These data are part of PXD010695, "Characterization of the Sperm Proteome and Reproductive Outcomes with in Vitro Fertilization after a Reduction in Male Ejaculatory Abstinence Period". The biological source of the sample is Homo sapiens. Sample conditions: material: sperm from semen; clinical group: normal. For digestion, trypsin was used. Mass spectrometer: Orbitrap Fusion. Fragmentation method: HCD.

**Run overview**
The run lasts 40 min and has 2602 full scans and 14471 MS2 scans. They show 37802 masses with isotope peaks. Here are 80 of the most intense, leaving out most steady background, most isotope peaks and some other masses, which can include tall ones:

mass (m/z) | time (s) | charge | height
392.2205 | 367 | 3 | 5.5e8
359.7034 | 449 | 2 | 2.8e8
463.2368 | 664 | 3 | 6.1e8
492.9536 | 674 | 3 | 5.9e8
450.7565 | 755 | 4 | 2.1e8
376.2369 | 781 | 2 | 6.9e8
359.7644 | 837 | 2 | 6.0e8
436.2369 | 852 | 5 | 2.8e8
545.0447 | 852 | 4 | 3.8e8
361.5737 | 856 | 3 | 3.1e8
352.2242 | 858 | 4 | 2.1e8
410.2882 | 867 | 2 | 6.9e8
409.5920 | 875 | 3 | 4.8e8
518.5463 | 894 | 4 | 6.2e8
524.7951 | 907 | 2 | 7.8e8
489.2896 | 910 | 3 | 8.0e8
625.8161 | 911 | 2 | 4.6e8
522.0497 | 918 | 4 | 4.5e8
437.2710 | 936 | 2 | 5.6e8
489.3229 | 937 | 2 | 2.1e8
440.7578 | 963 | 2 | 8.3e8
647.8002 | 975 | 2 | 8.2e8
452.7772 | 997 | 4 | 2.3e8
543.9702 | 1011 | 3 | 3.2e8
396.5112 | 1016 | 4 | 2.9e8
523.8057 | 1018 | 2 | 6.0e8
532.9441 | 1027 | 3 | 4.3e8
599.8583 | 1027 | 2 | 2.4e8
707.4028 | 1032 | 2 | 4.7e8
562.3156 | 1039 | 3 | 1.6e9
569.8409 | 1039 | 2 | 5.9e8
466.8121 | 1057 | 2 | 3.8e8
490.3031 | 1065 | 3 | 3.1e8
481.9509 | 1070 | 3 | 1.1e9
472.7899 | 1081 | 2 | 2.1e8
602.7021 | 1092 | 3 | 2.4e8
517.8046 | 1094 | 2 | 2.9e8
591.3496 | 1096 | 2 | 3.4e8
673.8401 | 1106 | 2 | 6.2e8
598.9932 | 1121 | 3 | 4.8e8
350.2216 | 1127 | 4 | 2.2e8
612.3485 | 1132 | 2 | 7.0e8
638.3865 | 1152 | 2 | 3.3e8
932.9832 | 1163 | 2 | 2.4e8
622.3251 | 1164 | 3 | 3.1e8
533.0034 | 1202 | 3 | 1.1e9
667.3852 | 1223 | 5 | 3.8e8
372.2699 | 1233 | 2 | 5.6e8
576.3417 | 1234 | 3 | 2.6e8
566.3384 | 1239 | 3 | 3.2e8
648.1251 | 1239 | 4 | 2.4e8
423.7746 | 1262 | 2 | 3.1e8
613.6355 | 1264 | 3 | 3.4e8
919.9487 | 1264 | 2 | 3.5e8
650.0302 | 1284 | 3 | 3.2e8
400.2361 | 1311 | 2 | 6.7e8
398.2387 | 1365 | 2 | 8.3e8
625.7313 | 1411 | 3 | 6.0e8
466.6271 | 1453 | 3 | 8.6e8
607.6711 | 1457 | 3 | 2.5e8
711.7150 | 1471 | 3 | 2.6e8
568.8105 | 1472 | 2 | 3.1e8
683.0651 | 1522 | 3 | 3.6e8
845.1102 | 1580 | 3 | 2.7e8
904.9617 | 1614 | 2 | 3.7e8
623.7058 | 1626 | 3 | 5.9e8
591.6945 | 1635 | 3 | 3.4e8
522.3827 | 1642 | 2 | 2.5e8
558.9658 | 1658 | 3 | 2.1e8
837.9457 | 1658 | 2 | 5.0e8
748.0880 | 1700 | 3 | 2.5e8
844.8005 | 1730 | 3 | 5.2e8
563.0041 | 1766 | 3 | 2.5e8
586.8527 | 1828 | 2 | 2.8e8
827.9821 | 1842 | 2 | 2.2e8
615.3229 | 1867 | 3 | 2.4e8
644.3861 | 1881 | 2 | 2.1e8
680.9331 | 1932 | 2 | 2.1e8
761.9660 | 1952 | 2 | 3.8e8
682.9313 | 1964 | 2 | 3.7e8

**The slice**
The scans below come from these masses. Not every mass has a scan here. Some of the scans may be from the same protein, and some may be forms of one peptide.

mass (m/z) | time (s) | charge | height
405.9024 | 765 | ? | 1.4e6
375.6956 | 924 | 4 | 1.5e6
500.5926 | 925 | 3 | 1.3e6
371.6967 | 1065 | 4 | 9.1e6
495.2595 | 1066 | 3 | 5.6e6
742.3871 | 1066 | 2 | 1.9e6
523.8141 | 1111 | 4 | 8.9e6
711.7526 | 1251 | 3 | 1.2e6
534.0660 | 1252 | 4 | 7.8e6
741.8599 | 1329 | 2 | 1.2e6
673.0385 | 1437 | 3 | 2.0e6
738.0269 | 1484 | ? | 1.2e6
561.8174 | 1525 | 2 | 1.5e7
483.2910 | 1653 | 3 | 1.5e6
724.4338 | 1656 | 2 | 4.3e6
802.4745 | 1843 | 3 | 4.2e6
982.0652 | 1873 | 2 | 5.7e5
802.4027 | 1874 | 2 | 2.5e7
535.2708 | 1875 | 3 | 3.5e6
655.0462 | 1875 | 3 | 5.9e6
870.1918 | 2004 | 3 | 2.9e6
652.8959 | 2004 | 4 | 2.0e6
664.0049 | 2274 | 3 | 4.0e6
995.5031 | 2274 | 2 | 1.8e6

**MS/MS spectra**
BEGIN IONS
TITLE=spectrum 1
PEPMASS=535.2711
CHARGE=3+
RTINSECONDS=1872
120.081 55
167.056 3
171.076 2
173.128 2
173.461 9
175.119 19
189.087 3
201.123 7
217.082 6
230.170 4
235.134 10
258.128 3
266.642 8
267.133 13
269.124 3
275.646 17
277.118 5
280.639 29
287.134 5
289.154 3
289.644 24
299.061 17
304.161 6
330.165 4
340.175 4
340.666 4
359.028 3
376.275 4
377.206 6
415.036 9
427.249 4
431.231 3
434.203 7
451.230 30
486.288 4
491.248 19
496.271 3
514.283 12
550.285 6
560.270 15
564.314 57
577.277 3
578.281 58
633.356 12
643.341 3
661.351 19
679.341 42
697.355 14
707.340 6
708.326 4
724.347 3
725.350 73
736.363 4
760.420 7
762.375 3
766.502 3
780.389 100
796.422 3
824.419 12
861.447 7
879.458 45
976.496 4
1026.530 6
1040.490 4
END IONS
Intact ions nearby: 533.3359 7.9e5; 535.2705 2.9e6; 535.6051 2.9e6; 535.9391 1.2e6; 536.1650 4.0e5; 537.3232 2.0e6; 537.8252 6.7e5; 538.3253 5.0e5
Peak annotations: [(120.081, "Imm-F"), (173.128, "internal VT-CO"), (175.119, "y1"), (189.087, "internal TD-CO"), (201.123, "internal VT"), (217.082, "internal TD"), (230.170, "cleaved tag"), (277.118, "internal FE"), (287.134, "y2-NH3"), (304.161, "y2"), (330.165, "internal TDI"), (340.175, "y5^2"), (377.206, "b1"), (427.249, "b2-CH4SO"), (431.231, "y7-H2O^2"), (434.203, "y3-NH3"), (451.230, "y3"), (491.248, "b2"), (514.283, "b3-CH4SO"), (550.285, "a3"), (560.270, "b3-H2O"), (564.314, "y4"), (578.281, "b3"), (661.351, "b4-CH4SO"), (679.341, "y5"), (697.355, "a4"), (707.340, "b4-H2O"), (708.326, "b4-NH3"), (725.350, "b4"), (760.420, "b5-CH4SO"), (762.375, "y6-H2O"), (780.389, "y6"), (796.422, "a5"), (824.419, "b5"), (861.447, "y7-H2O"), (879.458, "y7"), (976.496, "b7-CH4SO"), (1026.530, "y8"), (1040.490, "b7")]
Proposed sequence: [TMT6plex]-M[Oxidation]NSFVTDIFER (firm, 99%)
From: Histone H2B type 1-A (H2BC1, Q96A08)

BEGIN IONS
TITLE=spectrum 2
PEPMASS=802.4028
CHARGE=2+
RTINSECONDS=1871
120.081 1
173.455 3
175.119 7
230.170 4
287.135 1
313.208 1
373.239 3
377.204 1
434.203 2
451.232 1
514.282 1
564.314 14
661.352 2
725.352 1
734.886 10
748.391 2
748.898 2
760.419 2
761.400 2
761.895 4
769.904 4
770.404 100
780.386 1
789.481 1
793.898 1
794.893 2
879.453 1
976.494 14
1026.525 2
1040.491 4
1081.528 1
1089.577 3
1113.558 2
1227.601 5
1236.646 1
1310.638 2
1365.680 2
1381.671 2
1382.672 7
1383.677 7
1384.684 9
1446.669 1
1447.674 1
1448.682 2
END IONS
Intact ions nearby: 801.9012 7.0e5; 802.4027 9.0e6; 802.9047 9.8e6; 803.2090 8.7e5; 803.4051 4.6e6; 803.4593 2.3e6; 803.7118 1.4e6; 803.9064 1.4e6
Same neutral mass as scan 1, at another charge and at about the same time. Recurring here: that scan's b4, b7, y1, y3, y4, y6, y7 and y8.
Peak annotations: [(120.081, "Imm-F"), (175.119, "y1"), (230.170, "cleaved tag"), (287.135, "y2-NH3"), (377.204, "b1"), (434.203, "y3-NH3"), (451.232, "y3"), (514.282, "b3-CH4SO"), (564.314, "y4"), (661.352, "b4-CH4SO"), (725.352, "b4"), (760.419, "b5-CH4SO"), (770.404, "precursor-CH4SO^2"), (780.386, "y6"), (879.453, "y7"), (976.494, "b7-CH4SO"), (1026.525, "y8"), (1040.491, "b7"), (1089.577, "b8-CH4SO"), (1113.558, "y9"), (1227.601, "y10"), (1236.646, "b9-CH4SO"), (1365.680, "b10-CH4SO")]
Proposed sequence: [TMT6plex]-M[Oxidation]NSFVTDIFER (firm, 99%)
From: Histone H2B type 1-A (H2BC1, Q96A08)

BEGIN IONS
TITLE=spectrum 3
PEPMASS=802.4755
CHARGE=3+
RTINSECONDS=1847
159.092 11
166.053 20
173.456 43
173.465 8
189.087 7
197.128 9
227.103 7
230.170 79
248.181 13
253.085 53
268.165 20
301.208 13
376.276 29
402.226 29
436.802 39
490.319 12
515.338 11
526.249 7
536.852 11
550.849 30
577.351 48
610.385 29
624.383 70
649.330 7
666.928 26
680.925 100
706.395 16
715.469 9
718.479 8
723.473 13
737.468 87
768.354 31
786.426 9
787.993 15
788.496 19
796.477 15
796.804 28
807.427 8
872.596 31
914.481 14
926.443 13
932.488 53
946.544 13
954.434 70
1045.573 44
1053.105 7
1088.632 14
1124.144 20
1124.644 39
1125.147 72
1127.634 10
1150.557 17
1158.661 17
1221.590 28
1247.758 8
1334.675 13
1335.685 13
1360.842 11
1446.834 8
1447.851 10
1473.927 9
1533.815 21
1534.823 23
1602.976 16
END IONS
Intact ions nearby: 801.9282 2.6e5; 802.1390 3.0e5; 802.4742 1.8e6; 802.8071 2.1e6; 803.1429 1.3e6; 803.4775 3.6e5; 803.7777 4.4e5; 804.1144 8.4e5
Peak annotations: [(227.103, "internal EP"), (230.170, "cleaved tag"), (301.208, "b1"), (376.276, "y1"), (402.226, "y5^2"), (436.802, "b4^2"), (490.319, "y2"), (515.338, "b3"), (550.849, "b6^2"), (577.351, "y3"), (624.383, "b7^2"), (680.925, "b8^2"), (706.395, "y4"), (737.468, "b9^2"), (786.426, "y5-NH3"), (796.477, "precursor-H2O^3"), (796.804, "precursor-NH3^3"), (872.596, "b4"), (914.481, "y6-H2O"), (932.488, "y6"), (1045.573, "y7"), (1053.105, "y14^2"), (1158.661, "y8"), (1247.758, "b7"), (1360.842, "b8"), (1473.927, "b9"), (1533.815, "y11"), (1534.823, "y11+i"), (1602.976, "b10")]
Proposed sequence: [TMT6plex]-ATLK[TMT6plex]PMFLLEPESNK[TMT6plex] (firm, 99%)
From: Dynein axonemal intermediate chain 3 (DNAI3, Q8IWG1)

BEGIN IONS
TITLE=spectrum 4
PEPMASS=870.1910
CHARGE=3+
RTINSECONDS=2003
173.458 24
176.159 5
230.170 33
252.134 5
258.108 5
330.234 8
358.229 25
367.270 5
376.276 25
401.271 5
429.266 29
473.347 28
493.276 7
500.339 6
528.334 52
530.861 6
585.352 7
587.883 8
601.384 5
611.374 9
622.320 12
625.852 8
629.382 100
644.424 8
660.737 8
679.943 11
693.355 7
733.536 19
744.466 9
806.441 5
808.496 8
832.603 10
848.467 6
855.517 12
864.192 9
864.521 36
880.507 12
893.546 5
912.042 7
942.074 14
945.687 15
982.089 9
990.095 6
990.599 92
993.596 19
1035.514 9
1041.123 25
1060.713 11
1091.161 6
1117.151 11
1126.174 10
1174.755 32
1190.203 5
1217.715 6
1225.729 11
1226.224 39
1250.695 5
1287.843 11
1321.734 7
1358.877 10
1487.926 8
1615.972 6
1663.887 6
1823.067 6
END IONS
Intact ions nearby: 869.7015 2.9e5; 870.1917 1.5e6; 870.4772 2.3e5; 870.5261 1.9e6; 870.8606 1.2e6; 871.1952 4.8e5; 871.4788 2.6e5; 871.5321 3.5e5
Peak annotations: [(230.170, "cleaved tag"), (252.134, "internal PPG"), (258.108, "internal QE"), (330.234, "a1"), (358.229, "b1"), (367.270, "y2^2"), (376.276, "y1"), (401.271, "a2"), (429.266, "b2"), (473.347, "y4^2"), (493.276, "internal PPGLQ"), (500.339, "a3"), (528.334, "b3"), (530.861, "y5^2"), (587.883, "y6^2"), (601.384, "a4"), (611.374, "b4-H2O"), (622.320, "internal PPGLQE"), (629.382, "b4"), (644.424, "y7^2"), (679.943, "y8^2"), (733.536, "y2"), (744.466, "y9^2"), (808.496, "y10^2"), (832.603, "y3"), (864.192, "precursor-H2O^3"), (864.521, "precursor-NH3^3"), (880.507, "b7"), (893.546, "y12^2"), (942.074, "y13^2"), (945.687, "y4"), (982.089, "y14-NH3^2"), (990.599, "y14^2"), (993.596, "b8"), (1041.123, "y15^2"), (1060.713, "y5"), (1117.151, "b17^2"), (1126.174, "y17^2"), (1174.755, "y6"), (1250.695, "b10"), (1287.843, "y7"), (1321.734, "b11"), (1358.877, "y8"), (1487.926, "y9"), (1615.972, "y10"), (1663.887, "b14")]
Proposed sequence: [TMT6plex]-QAVTPPGLQEAINDLVK[TMT6plex]K[TMT6plex] (firm, 99%)
From: Phosphoacetylglucosamine mutase (PGM3, O95394)

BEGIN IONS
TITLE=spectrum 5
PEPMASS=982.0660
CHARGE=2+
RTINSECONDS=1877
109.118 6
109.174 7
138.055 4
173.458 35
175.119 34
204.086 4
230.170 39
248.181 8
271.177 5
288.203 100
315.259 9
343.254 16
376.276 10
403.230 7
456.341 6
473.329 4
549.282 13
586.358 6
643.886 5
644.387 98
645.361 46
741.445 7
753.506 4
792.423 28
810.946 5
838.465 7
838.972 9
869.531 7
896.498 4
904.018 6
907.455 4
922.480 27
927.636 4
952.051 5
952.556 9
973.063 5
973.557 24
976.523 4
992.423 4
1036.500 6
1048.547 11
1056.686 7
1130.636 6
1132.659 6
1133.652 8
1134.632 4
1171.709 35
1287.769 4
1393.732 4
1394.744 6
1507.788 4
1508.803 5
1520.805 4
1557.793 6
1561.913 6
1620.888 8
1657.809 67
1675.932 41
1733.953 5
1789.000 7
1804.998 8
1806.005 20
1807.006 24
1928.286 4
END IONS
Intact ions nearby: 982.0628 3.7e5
Peak annotations: [(175.119, "y1"), (230.170, "cleaved tag"), (271.177, "y2-NH3"), (288.203, "y2"), (315.259, "a1"), (343.254, "b1"), (403.230, "y3"), (456.341, "b2"), (586.358, "b6^2"), (792.423, "y6"), (810.946, "y11^2"), (838.465, "b10^2"), (838.972, "b10^2+i"), (907.455, "y7"), (927.636, "b4"), (973.063, "precursor-H2O^2"), (973.557, "precursor-NH3^2"), (1036.500, "y8"), (1056.686, "b5"), (1171.709, "b6"), (1393.732, "y9"), (1394.744, "y9+i"), (1507.788, "y10"), (1508.803, "y10+i"), (1620.888, "y11"), (1675.932, "b10"), (1789.000, "b11")]
Proposed sequence: [TMT6plex]-LINK[TMT6plex]EDIFEDLR (firm, 99%)
From: Dynein axonemal intermediate chain 3 (DNAI3, Q8IWG1)

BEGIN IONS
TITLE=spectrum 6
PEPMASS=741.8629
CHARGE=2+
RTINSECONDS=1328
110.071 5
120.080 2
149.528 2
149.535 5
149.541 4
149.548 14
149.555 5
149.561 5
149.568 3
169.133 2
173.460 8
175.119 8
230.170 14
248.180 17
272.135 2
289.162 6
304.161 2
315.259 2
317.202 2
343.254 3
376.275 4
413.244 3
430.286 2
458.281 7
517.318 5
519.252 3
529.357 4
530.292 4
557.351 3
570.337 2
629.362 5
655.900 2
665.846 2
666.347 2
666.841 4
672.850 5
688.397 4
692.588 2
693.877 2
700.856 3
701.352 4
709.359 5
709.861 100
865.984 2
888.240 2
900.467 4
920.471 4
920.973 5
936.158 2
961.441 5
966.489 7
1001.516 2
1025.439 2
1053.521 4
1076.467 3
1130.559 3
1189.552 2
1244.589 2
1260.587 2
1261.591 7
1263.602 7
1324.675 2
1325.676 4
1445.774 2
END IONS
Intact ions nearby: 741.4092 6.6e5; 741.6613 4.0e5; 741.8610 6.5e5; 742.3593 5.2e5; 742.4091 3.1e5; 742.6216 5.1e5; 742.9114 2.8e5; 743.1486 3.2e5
Peak annotations: [(175.119, "y1"), (230.170, "cleaved tag"), (272.135, "y2-NH3"), (289.162, "y2"), (315.259, "a1"), (343.254, "b1"), (430.286, "a2"), (458.281, "b2"), (519.252, "y4"), (529.357, "a3"), (557.351, "b3"), (709.861, "precursor-CH4SO^2"), (900.467, "b6-CH4SO"), (961.441, "y8-CH4SO"), (1001.516, "b7-CH4SO"), (1025.439, "y8"), (1076.467, "y9-CH4SO"), (1130.559, "b8-CH4SO")]
Proposed sequence: [TMT6plex]-LDVMM[Oxidation]ETENR (fair, 80%) or [TMT6plex]-LDVM[Oxidation]METENR (speculative, 5%)
Localization is not certain.
From: Lysosomal alpha-glucosidase (GAA, P10253)

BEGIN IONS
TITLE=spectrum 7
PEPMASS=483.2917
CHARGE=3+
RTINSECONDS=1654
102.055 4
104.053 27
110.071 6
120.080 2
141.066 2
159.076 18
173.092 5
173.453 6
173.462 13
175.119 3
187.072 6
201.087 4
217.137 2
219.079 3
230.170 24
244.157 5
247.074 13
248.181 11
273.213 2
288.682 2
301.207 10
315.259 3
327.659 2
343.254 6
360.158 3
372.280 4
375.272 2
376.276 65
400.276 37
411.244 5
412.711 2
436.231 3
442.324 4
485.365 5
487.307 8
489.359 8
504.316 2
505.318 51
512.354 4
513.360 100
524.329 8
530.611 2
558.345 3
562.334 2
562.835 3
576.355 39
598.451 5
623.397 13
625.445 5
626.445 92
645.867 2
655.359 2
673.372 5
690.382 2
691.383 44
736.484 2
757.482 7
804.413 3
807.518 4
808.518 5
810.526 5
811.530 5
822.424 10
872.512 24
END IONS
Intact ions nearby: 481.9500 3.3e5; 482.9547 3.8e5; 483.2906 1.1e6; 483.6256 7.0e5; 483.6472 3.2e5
Peak annotations: [(102.055, "Imm-E"), (104.053, "Imm-M"), (159.076, "internal DA-CO"), (173.092, "internal AE-CO"), (187.072, "internal DA"), (201.087, "internal AE"), (219.079, "internal MD-CO"), (230.170, "cleaved tag"), (244.157, "y2-H2O^2"), (247.074, "internal MD"), (273.213, "a1"), (288.682, "y3^2"), (301.207, "b1"), (360.158, "internal LMD"), (372.280, "a2"), (376.276, "y1"), (400.276, "b2"), (485.365, "a3"), (487.307, "y2-H2O"), (505.318, "y2"), (513.360, "b3"), (558.345, "y3-H2O"), (576.355, "y3"), (598.451, "a4"), (626.445, "b4"), (673.372, "y4-H2O"), (691.383, "y4"), (757.482, "b5"), (804.413, "y5-H2O"), (822.424, "y5"), (872.512, "b6")]
Proposed sequence: [TMT6plex]-AVLLMDAEK[TMT6plex] (firm, 99%)
From: E3 ubiquitin-protein ligase NEDD4-like (NEDD4L, Q96PU5)

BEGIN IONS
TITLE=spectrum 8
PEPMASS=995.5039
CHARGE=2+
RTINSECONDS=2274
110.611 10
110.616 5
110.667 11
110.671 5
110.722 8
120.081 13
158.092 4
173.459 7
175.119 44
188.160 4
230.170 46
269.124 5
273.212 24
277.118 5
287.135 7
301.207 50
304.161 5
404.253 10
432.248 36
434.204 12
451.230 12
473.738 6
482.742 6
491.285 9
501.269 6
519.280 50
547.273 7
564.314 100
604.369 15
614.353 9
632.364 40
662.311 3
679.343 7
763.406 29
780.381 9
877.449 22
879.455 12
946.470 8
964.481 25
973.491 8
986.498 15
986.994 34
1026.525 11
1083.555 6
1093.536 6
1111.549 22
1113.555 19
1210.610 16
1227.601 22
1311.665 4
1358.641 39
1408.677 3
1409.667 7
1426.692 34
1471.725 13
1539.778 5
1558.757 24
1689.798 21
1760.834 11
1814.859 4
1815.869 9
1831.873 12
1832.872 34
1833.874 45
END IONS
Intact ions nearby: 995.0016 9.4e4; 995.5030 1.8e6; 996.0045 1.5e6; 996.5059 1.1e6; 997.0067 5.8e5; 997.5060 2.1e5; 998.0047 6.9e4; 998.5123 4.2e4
Against scan 1, this peptide measures about 386.20 Da heavier. Recurring here: that scan's y1, y2, y3, y4, y5, y6, y7 and y8. Shifted by that mass: scan 1's b1 to 763.406 (b5 here), b2 to 877.449 (b6 here), b3 to 964.481 (b7 here), b4 to 1111.549 (b8 here), b5 to 1210.610 (b9 here).
Peak annotations: [(120.081, "Imm-F"), (158.092, "y1-NH3"), (175.119, "y1"), (230.170, "cleaved tag"), (273.212, "a1"), (277.118, "internal FE"), (287.135, "y2-NH3"), (301.207, "b1"), (304.161, "y2"), (404.253, "a2"), (432.248, "b2"), (434.204, "y3-NH3"), (451.230, "y3"), (491.285, "a3"), (501.269, "b3-H2O"), (519.280, "b3"), (564.314, "y4"), (604.369, "a4"), (614.353, "b4-H2O"), (632.364, "b4"), (662.311, "y5-NH3"), (679.343, "y5"), (763.406, "b5"), (780.381, "y6"), (877.449, "b6"), (879.455, "y7"), (946.470, "b7-H2O"), (964.481, "b7"), (986.498, "precursor-H2O^2"), (986.994, "precursor-NH3^2"), (1026.525, "y8"), (1083.555, "a8"), (1093.536, "b8-H2O"), (1111.549, "b8"), (1113.555, "y9"), (1210.610, "b9"), (1227.601, "y10"), (1311.665, "b10"), (1358.641, "y11"), (1408.677, "b11-H2O"), (1409.667, "b11-NH3"), (1426.692, "b11"), (1471.725, "y12"), (1539.778, "b12"), (1558.757, "y13"), (1689.798, "y14")]
Proposed sequence: [TMT6plex]-AMSIMNSFVTDIFER (firm, 99%)
From: Histone H2B type 1-A (H2BC1, Q96A08)

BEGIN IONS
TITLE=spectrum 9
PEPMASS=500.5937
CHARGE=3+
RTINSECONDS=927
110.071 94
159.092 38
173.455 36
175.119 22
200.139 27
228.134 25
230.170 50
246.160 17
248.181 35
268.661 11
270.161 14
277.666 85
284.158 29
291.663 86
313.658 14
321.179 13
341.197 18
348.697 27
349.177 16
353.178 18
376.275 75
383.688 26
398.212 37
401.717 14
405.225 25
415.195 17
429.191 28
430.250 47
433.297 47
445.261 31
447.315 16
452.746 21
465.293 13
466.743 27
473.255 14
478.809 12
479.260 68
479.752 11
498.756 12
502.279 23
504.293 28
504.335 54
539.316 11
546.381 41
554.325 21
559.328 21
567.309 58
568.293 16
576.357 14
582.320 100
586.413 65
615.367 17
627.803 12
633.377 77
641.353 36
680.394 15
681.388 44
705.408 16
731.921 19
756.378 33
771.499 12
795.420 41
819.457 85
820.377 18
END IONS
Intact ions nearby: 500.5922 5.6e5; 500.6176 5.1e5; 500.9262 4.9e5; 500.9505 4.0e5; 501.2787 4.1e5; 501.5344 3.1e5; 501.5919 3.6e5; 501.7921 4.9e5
Peak annotations: [(110.071, "Imm-H"), (175.119, "y1"), (230.170, "cleaved tag"), (284.158, "b3^2"), (321.179, "y5-CH4SO^2"), (353.178, "y5^2"), (398.212, "b5^2"), (405.225, "y3-CH4SO"), (430.250, "b2"), (466.743, "b6^2"), (479.260, "precursor-CH4SO^3"), (504.293, "y4-CH4SO"), (539.316, "a3"), (567.309, "b3"), (568.293, "y4"), (641.353, "y5-CH4SO"), (680.394, "b4"), (756.378, "y6-CH4SO"), (795.420, "b5"), (820.377, "y6")]
Proposed sequence: [TMT6plex]-AEHLDHVM[Oxidation]FR (firm, 99%)
From: Phosphoacetylglucosamine mutase (PGM3, O95394)
Probably co-isolated: [TMT6plex]-QSHVWEQK[TMT6plex] (3+, m/z 500.62): y1 376.275, b2 445.261, y2 504.335, b3 582.320, y3 633.377, b4 681.388, y4 819.457

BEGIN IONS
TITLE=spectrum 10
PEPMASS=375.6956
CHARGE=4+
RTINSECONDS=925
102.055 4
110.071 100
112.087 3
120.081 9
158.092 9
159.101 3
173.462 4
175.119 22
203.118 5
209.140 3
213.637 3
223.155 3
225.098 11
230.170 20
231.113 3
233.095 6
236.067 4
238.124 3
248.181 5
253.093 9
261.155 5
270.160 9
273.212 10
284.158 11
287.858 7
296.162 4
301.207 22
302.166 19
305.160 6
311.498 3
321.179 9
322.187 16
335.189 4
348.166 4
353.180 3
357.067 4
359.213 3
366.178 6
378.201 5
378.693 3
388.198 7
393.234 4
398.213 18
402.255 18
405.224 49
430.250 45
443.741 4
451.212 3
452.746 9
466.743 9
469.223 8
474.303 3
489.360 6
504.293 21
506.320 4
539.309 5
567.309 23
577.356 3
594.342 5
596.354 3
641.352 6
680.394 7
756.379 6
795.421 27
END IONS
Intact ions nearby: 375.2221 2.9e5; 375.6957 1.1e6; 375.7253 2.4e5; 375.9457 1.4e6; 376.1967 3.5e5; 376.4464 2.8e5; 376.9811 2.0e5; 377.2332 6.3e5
Same neutral mass as scan 9, in a different charge state and at about the same time. Recurring here: that scan's b3, b3^2, b4, b5, b5^2, b6^2, y1 and y5^2.
Peak annotations: [(102.055, "Imm-E"), (110.071, "Imm-H"), (112.087, "Imm-R-NH3"), (120.081, "Imm-F"), (158.092, "y1-NH3"), (175.119, "y1"), (225.098, "internal DH-CO"), (230.170, "cleaved tag"), (253.093, "internal DH"), (273.212, "a1"), (284.158, "b3^2"), (301.207, "b1"), (305.160, "y2-NH3"), (311.498, "b6^3"), (321.179, "y5-CH4SO^2"), (322.187, "y2"), (353.180, "y5^2"), (366.178, "internal HLD"), (398.213, "b5^2"), (402.255, "a2"), (405.224, "y3-CH4SO"), (430.250, "b2"), (451.212, "y3-H2O"), (466.743, "b6^2"), (469.223, "y3"), (504.293, "y4-CH4SO"), (539.309, "a3"), (567.309, "b3"), (641.352, "y5-CH4SO"), (680.394, "b4"), (756.379, "y6-CH4SO"), (795.421, "b5")]
Proposed sequence: [TMT6plex]-AEHLDHVM[Oxidation]FR (firm, 99%)
From: Phosphoacetylglucosamine mutase (PGM3, O95394)

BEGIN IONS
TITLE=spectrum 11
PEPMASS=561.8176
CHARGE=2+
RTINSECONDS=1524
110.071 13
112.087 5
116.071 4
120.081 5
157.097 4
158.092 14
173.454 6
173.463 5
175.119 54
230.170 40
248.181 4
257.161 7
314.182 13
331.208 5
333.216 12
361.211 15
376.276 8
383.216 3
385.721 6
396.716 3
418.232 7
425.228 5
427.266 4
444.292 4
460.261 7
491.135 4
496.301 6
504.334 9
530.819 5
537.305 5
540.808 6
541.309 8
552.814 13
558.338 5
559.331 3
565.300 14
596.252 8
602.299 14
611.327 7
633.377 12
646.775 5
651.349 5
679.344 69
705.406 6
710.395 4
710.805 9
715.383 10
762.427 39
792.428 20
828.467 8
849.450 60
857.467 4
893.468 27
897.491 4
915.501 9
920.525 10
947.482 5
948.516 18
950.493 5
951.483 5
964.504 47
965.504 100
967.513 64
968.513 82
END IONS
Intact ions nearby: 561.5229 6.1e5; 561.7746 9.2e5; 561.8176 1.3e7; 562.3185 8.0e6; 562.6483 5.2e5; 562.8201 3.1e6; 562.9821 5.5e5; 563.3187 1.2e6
Peak annotations: [(112.087, "Imm-R-NH3"), (120.081, "Imm-F"), (157.097, "internal GV"), (158.092, "y1-NH3"), (175.119, "y1"), (230.170, "cleaved tag"), (257.161, "y2-NH3"), (314.182, "y3-NH3"), (331.208, "y3"), (333.216, "a1"), (361.211, "b1"), (418.232, "b2"), (427.266, "y4-NH3"), (444.292, "y4"), (537.305, "a3"), (541.309, "y5-NH3"), (552.814, "precursor-H2O^2"), (558.338, "y5"), (565.300, "b3"), (651.349, "a4"), (679.344, "b4"), (705.406, "y6"), (762.427, "y7"), (792.428, "b5"), (849.450, "b6"), (920.525, "a7"), (948.516, "b7")]
Proposed sequence: [TMT6plex]-MGFNIGVR (firm, 99%)
From: Trafficking protein particle complex subunit 3 (TRAPPC3, O43617)
Probably co-isolated: [TMT6plex]-EQDLLSHEQK[TMT6plex] (3+, m/z 562.31): y1 376.276, y2 504.334, b3 602.299, y3 633.377, b4 715.383, b5 828.467, y5 857.467, b6 915.501

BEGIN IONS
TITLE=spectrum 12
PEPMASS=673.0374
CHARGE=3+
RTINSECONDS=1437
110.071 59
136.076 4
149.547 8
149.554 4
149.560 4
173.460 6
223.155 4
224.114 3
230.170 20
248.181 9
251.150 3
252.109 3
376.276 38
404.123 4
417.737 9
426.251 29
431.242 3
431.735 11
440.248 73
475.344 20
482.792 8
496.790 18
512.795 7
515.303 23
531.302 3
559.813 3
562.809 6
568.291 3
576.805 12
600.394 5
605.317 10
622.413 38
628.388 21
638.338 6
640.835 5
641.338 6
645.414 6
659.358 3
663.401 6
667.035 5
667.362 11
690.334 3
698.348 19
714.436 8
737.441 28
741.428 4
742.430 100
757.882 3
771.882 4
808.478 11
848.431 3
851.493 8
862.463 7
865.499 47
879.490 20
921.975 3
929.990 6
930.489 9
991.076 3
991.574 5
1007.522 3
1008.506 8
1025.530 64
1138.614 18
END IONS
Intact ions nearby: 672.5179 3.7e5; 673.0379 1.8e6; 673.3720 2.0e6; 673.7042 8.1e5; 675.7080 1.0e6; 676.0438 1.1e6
Peak annotations: [(110.071, "Imm-H"), (223.155, "internal HL-CO"), (224.114, "internal NH-CO"), (230.170, "cleaved tag"), (251.150, "internal HL"), (252.109, "internal NH"), (376.276, "y1"), (404.123, "internal C[Carbamidomethyl]GAD"), (431.242, "b5-H2O^2"), (431.735, "b5-NH3^2"), (440.248, "b5^2"), (475.344, "y2"), (496.790, "b6^2"), (515.303, "b2"), (568.291, "b7-NH3^2"), (576.805, "b7^2"), (600.394, "a3"), (605.317, "b8^2"), (622.413, "y3"), (628.388, "b3"), (638.338, "y9^2"), (640.835, "b9^2"), (641.338, "b9^2+i"), (667.035, "precursor-H2O^3"), (667.362, "precursor-NH3^3"), (698.348, "b10^2"), (714.436, "a4"), (737.441, "y4"), (742.430, "b4"), (771.882, "b11^2"), (808.478, "y5"), (851.493, "a5"), (862.463, "b5-NH3"), (865.499, "y6"), (879.490, "b5"), (1007.522, "y7-H2O"), (1008.506, "y7-NH3"), (1025.530, "y7"), (1138.614, "y8")]
Proposed sequence: [TMT6plex]-GK[Succinyl]LNHLC[Carbamidomethyl]GADFVK[TMT6plex] (good, 90%)
From: Phosphoacetylglucosamine mutase (PGM3, O95394)

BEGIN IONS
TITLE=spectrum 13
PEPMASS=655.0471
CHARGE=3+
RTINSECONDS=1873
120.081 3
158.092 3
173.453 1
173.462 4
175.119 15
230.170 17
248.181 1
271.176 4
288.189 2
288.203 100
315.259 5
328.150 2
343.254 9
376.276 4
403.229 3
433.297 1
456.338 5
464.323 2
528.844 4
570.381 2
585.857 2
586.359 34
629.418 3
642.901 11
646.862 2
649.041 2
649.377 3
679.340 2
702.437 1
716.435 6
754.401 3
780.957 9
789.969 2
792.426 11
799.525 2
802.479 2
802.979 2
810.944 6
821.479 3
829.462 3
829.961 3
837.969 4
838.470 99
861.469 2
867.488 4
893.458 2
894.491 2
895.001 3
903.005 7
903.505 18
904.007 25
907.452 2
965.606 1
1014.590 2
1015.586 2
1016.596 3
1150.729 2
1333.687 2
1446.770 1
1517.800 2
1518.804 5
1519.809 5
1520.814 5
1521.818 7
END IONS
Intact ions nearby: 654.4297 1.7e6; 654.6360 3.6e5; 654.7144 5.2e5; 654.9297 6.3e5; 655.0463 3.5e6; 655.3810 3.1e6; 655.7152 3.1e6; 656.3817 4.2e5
Same neutral mass as scan 5, in a different charge state and at about the same time. The peaks in common include scan 5's b6^2, b10^2, y1, y2, y3, y6, y7 and y11^2.
Peak annotations: [(120.081, "Imm-F"), (158.092, "y1-NH3"), (175.119, "y1"), (230.170, "cleaved tag"), (271.176, "y2-NH3"), (288.203, "y2"), (315.259, "a1"), (343.254, "b1"), (403.229, "y3"), (456.338, "b2"), (464.323, "b4^2"), (528.844, "b5^2"), (570.381, "b3"), (586.359, "b6^2"), (642.901, "b7^2"), (649.041, "precursor-H2O^3"), (649.377, "precursor-NH3^3"), (679.340, "y5"), (716.435, "b8^2"), (754.401, "y10^2"), (780.957, "b9^2"), (792.426, "y6"), (810.944, "y11^2"), (829.462, "b10-H2O^2"), (829.961, "b10-NH3^2"), (838.470, "b10^2"), (907.452, "y7")]
Proposed sequence: [TMT6plex]-LINK[TMT6plex]EDIFEDLR (firm, 99%)
From: Dynein axonemal intermediate chain 3 (DNAI3, Q8IWG1)

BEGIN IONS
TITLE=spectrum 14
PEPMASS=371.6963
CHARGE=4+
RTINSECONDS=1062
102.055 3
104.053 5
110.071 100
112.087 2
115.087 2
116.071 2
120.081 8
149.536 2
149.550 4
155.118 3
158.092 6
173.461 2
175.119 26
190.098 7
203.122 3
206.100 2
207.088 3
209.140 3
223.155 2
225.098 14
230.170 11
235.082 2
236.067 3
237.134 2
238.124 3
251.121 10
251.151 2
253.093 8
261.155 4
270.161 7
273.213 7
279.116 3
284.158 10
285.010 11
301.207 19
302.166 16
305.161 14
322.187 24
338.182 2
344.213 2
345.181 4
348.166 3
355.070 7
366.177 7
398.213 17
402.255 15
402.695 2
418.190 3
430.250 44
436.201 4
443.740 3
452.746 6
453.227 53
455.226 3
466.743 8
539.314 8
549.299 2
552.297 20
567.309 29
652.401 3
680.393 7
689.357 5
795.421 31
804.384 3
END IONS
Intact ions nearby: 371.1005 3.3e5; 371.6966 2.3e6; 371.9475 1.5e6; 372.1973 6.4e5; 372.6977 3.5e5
Relative to scan 10, this peptide measures about 16.00 Da lighter. Shared peaks include scan 10's b3, b3^2, b4, b5, b5^2, b6^2, y1 and y2. Moved by the same mass, divided by the ion's charge: scan 10's y3 to 453.227, y5^2 to 345.181.
Peak annotations: [(102.055, "Imm-E"), (104.053, "Imm-M"), (110.071, "Imm-H"), (112.087, "Imm-R-NH3"), (120.081, "Imm-F"), (158.092, "y1-NH3"), (175.119, "y1"), (209.140, "internal HV-CO"), (223.155, "internal HL-CO"), (225.098, "internal DH-CO"), (230.170, "cleaved tag"), (237.134, "internal HV"), (251.121, "internal MF-CO"), (251.151, "internal HL"), (253.093, "internal DH"), (273.213, "a1"), (279.116, "internal MF"), (284.158, "b3^2"), (301.207, "b1"), (305.161, "y2-NH3"), (322.187, "y2"), (345.181, "y5^2"), (366.177, "internal HLD"), (398.213, "b5^2"), (402.255, "a2"), (402.695, "y6^2"), (430.250, "b2"), (436.201, "y3-NH3"), (453.227, "y3"), (466.743, "b6^2"), (539.314, "a3"), (549.299, "b3-H2O"), (552.297, "y4"), (567.309, "b3"), (652.401, "a4"), (680.393, "b4"), (689.357, "y5"), (795.421, "b5"), (804.384, "y6")]
Proposed sequence: [TMT6plex]-AEHLDHVMFR (firm, 99%)
From: Phosphoacetylglucosamine mutase (PGM3, O95394)

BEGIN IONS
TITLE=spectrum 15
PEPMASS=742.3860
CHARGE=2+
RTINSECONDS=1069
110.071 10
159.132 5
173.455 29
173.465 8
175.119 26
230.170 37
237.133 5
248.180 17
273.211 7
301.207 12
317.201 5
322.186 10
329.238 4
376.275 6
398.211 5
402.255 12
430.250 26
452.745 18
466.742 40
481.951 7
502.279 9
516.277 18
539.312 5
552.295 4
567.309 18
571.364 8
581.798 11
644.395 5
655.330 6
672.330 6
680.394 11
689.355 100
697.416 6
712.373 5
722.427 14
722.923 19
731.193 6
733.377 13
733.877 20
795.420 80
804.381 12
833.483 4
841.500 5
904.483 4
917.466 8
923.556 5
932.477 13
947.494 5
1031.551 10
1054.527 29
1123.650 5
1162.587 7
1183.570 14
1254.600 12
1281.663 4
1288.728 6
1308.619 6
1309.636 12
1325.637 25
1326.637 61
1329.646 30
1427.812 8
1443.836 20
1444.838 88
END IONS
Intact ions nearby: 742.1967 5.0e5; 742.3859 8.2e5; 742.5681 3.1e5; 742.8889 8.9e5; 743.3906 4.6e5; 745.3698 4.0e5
The same neutral mass as scan 14, at another charge and at about the same time. Recurring here: that scan's b5, b5^2, b6^2, y1, y2, y4, y5 and y6.
Peak annotations: [(110.071, "Imm-H"), (175.119, "y1"), (230.170, "cleaved tag"), (237.133, "internal HV"), (273.211, "a1"), (301.207, "b1"), (322.186, "y2"), (398.211, "b5^2"), (402.255, "a2"), (430.250, "b2"), (466.742, "b6^2"), (516.277, "b7^2"), (539.312, "a3"), (552.295, "y4"), (567.309, "b3"), (581.798, "b8^2"), (655.330, "b9^2"), (672.330, "y5-NH3"), (680.394, "b4"), (689.355, "y5"), (733.377, "precursor-H2O^2"), (733.877, "precursor-NH3^2"), (795.420, "b5"), (804.381, "y6"), (904.483, "a6"), (917.466, "y7"), (932.477, "b6"), (1031.551, "b7"), (1054.527, "y8"), (1162.587, "b8"), (1183.570, "y9")]
Proposed sequence: [TMT6plex]-AEHLDHVMFR (firm, 99%)
From: Phosphoacetylglucosamine mutase (PGM3, O95394)

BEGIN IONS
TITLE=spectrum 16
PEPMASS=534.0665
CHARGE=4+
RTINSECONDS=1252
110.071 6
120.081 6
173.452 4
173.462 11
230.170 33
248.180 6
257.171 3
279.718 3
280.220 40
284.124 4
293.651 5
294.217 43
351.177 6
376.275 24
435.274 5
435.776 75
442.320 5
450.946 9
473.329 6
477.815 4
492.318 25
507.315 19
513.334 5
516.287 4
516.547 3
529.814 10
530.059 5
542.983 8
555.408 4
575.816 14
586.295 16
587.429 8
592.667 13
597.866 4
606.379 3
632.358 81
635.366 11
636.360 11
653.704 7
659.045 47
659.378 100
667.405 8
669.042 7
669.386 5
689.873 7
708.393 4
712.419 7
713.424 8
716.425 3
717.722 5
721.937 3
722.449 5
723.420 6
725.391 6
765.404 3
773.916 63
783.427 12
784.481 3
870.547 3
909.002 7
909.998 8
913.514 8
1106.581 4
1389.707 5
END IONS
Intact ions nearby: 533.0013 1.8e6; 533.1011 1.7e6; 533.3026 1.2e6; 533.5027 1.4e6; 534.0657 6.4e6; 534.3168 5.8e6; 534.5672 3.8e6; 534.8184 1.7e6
Peak annotations: [(120.081, "Imm-F"), (230.170, "cleaved tag"), (284.124, "internal PAD"), (294.217, "b1^2"), (376.275, "y1"), (435.776, "b4^2"), (450.946, "b8^3"), (492.318, "b5^2"), (507.315, "y2"), (529.814, "precursor-NH3^4"), (542.983, "b10^3"), (575.816, "y7^2"), (587.429, "b1"), (597.866, "b7^2"), (632.358, "y8^2"), (636.360, "y3"), (667.405, "b8-NH3^2"), (689.873, "y9^2"), (725.391, "y10^2"), (773.916, "y11^2"), (783.427, "y4"), (870.547, "b4")]
Proposed sequence: [TMT6plex]-K[TMT6plex]PADIPNRFEMK[TMT6plex] (firm, 99%)
From: E3 ubiquitin-protein ligase NEDD4-like (NEDD4L, Q96PU5)

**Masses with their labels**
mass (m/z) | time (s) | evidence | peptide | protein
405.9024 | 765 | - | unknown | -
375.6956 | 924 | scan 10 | [TMT6plex]-AEHLDHVM[Oxidation]FR | PGM3
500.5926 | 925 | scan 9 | [TMT6plex]-AEHLDHVM[Oxidation]FR | PGM3
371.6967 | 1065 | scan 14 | [TMT6plex]-AEHLDHVMFR | PGM3
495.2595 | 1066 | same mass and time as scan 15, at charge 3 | [TMT6plex]-AEHLDHVMFR | PGM3
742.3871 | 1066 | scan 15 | [TMT6plex]-AEHLDHVMFR | PGM3
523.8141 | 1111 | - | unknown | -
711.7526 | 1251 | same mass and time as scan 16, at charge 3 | [TMT6plex]-K[TMT6plex]PADIPNRFEMK[TMT6plex] | NEDD4L
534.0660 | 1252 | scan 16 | [TMT6plex]-K[TMT6plex]PADIPNRFEMK[TMT6plex] | NEDD4L
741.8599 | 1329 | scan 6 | [TMT6plex]-LDVMM[Oxidation]ETENR (site uncertain) | GAA
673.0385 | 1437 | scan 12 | [TMT6plex]-GK[Succinyl]LNHLC[Carbamidomethyl]GADFVK[TMT6plex] | PGM3
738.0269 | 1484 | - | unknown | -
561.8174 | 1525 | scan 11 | [TMT6plex]-MGFNIGVR | TRAPPC3
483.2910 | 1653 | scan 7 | [TMT6plex]-AVLLMDAEK[TMT6plex] | NEDD4L
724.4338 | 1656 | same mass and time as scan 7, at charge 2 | [TMT6plex]-AVLLMDAEK[TMT6plex] | NEDD4L
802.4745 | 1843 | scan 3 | [TMT6plex]-ATLK[TMT6plex]PMFLLEPESNK[TMT6plex] | DNAI3
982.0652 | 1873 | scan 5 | [TMT6plex]-LINK[TMT6plex]EDIFEDLR | DNAI3
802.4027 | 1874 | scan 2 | [TMT6plex]-M[Oxidation]NSFVTDIFER | H2BC1
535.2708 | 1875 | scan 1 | [TMT6plex]-M[Oxidation]NSFVTDIFER | H2BC1
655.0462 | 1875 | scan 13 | [TMT6plex]-LINK[TMT6plex]EDIFEDLR | DNAI3
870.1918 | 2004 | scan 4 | [TMT6plex]-QAVTPPGLQEAINDLVK[TMT6plex]K[TMT6plex] | PGM3
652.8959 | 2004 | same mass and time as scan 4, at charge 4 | [TMT6plex]-QAVTPPGLQEAINDLVK[TMT6plex]K[TMT6plex] | PGM3
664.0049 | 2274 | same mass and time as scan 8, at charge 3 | [TMT6plex]-AMSIMNSFVTDIFER | H2BC1
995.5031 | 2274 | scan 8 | [TMT6plex]-AMSIMNSFVTDIFER | H2BC1

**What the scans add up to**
- Scans 1, 2 and 8: 2 peptides of Histone H2B type 1-A (H2BC1, Q96A08). These scans cover residues 60-74 of its 127 residues.
- Scans 3, 5 and 13: 2 peptides of Dynein axonemal intermediate chain 3 (DNAI3, Q8IWG1). These scans cover residues 68-79 and 447-461 of its 891 residues.
- Scans 4, 9, 10, 12, 14 and 15: 3 peptides of Phosphoacetylglucosamine mutase (PGM3, O95394). These scans cover residues 32-41, 243-255 and 470-487 of its 542 residues.
- Scans 7 and 16: 2 peptides of E3 ubiquitin-protein ligase NEDD4-like (NEDD4L, Q96PU5). These scans cover residues 610-621 and 886-894 of its 975 residues.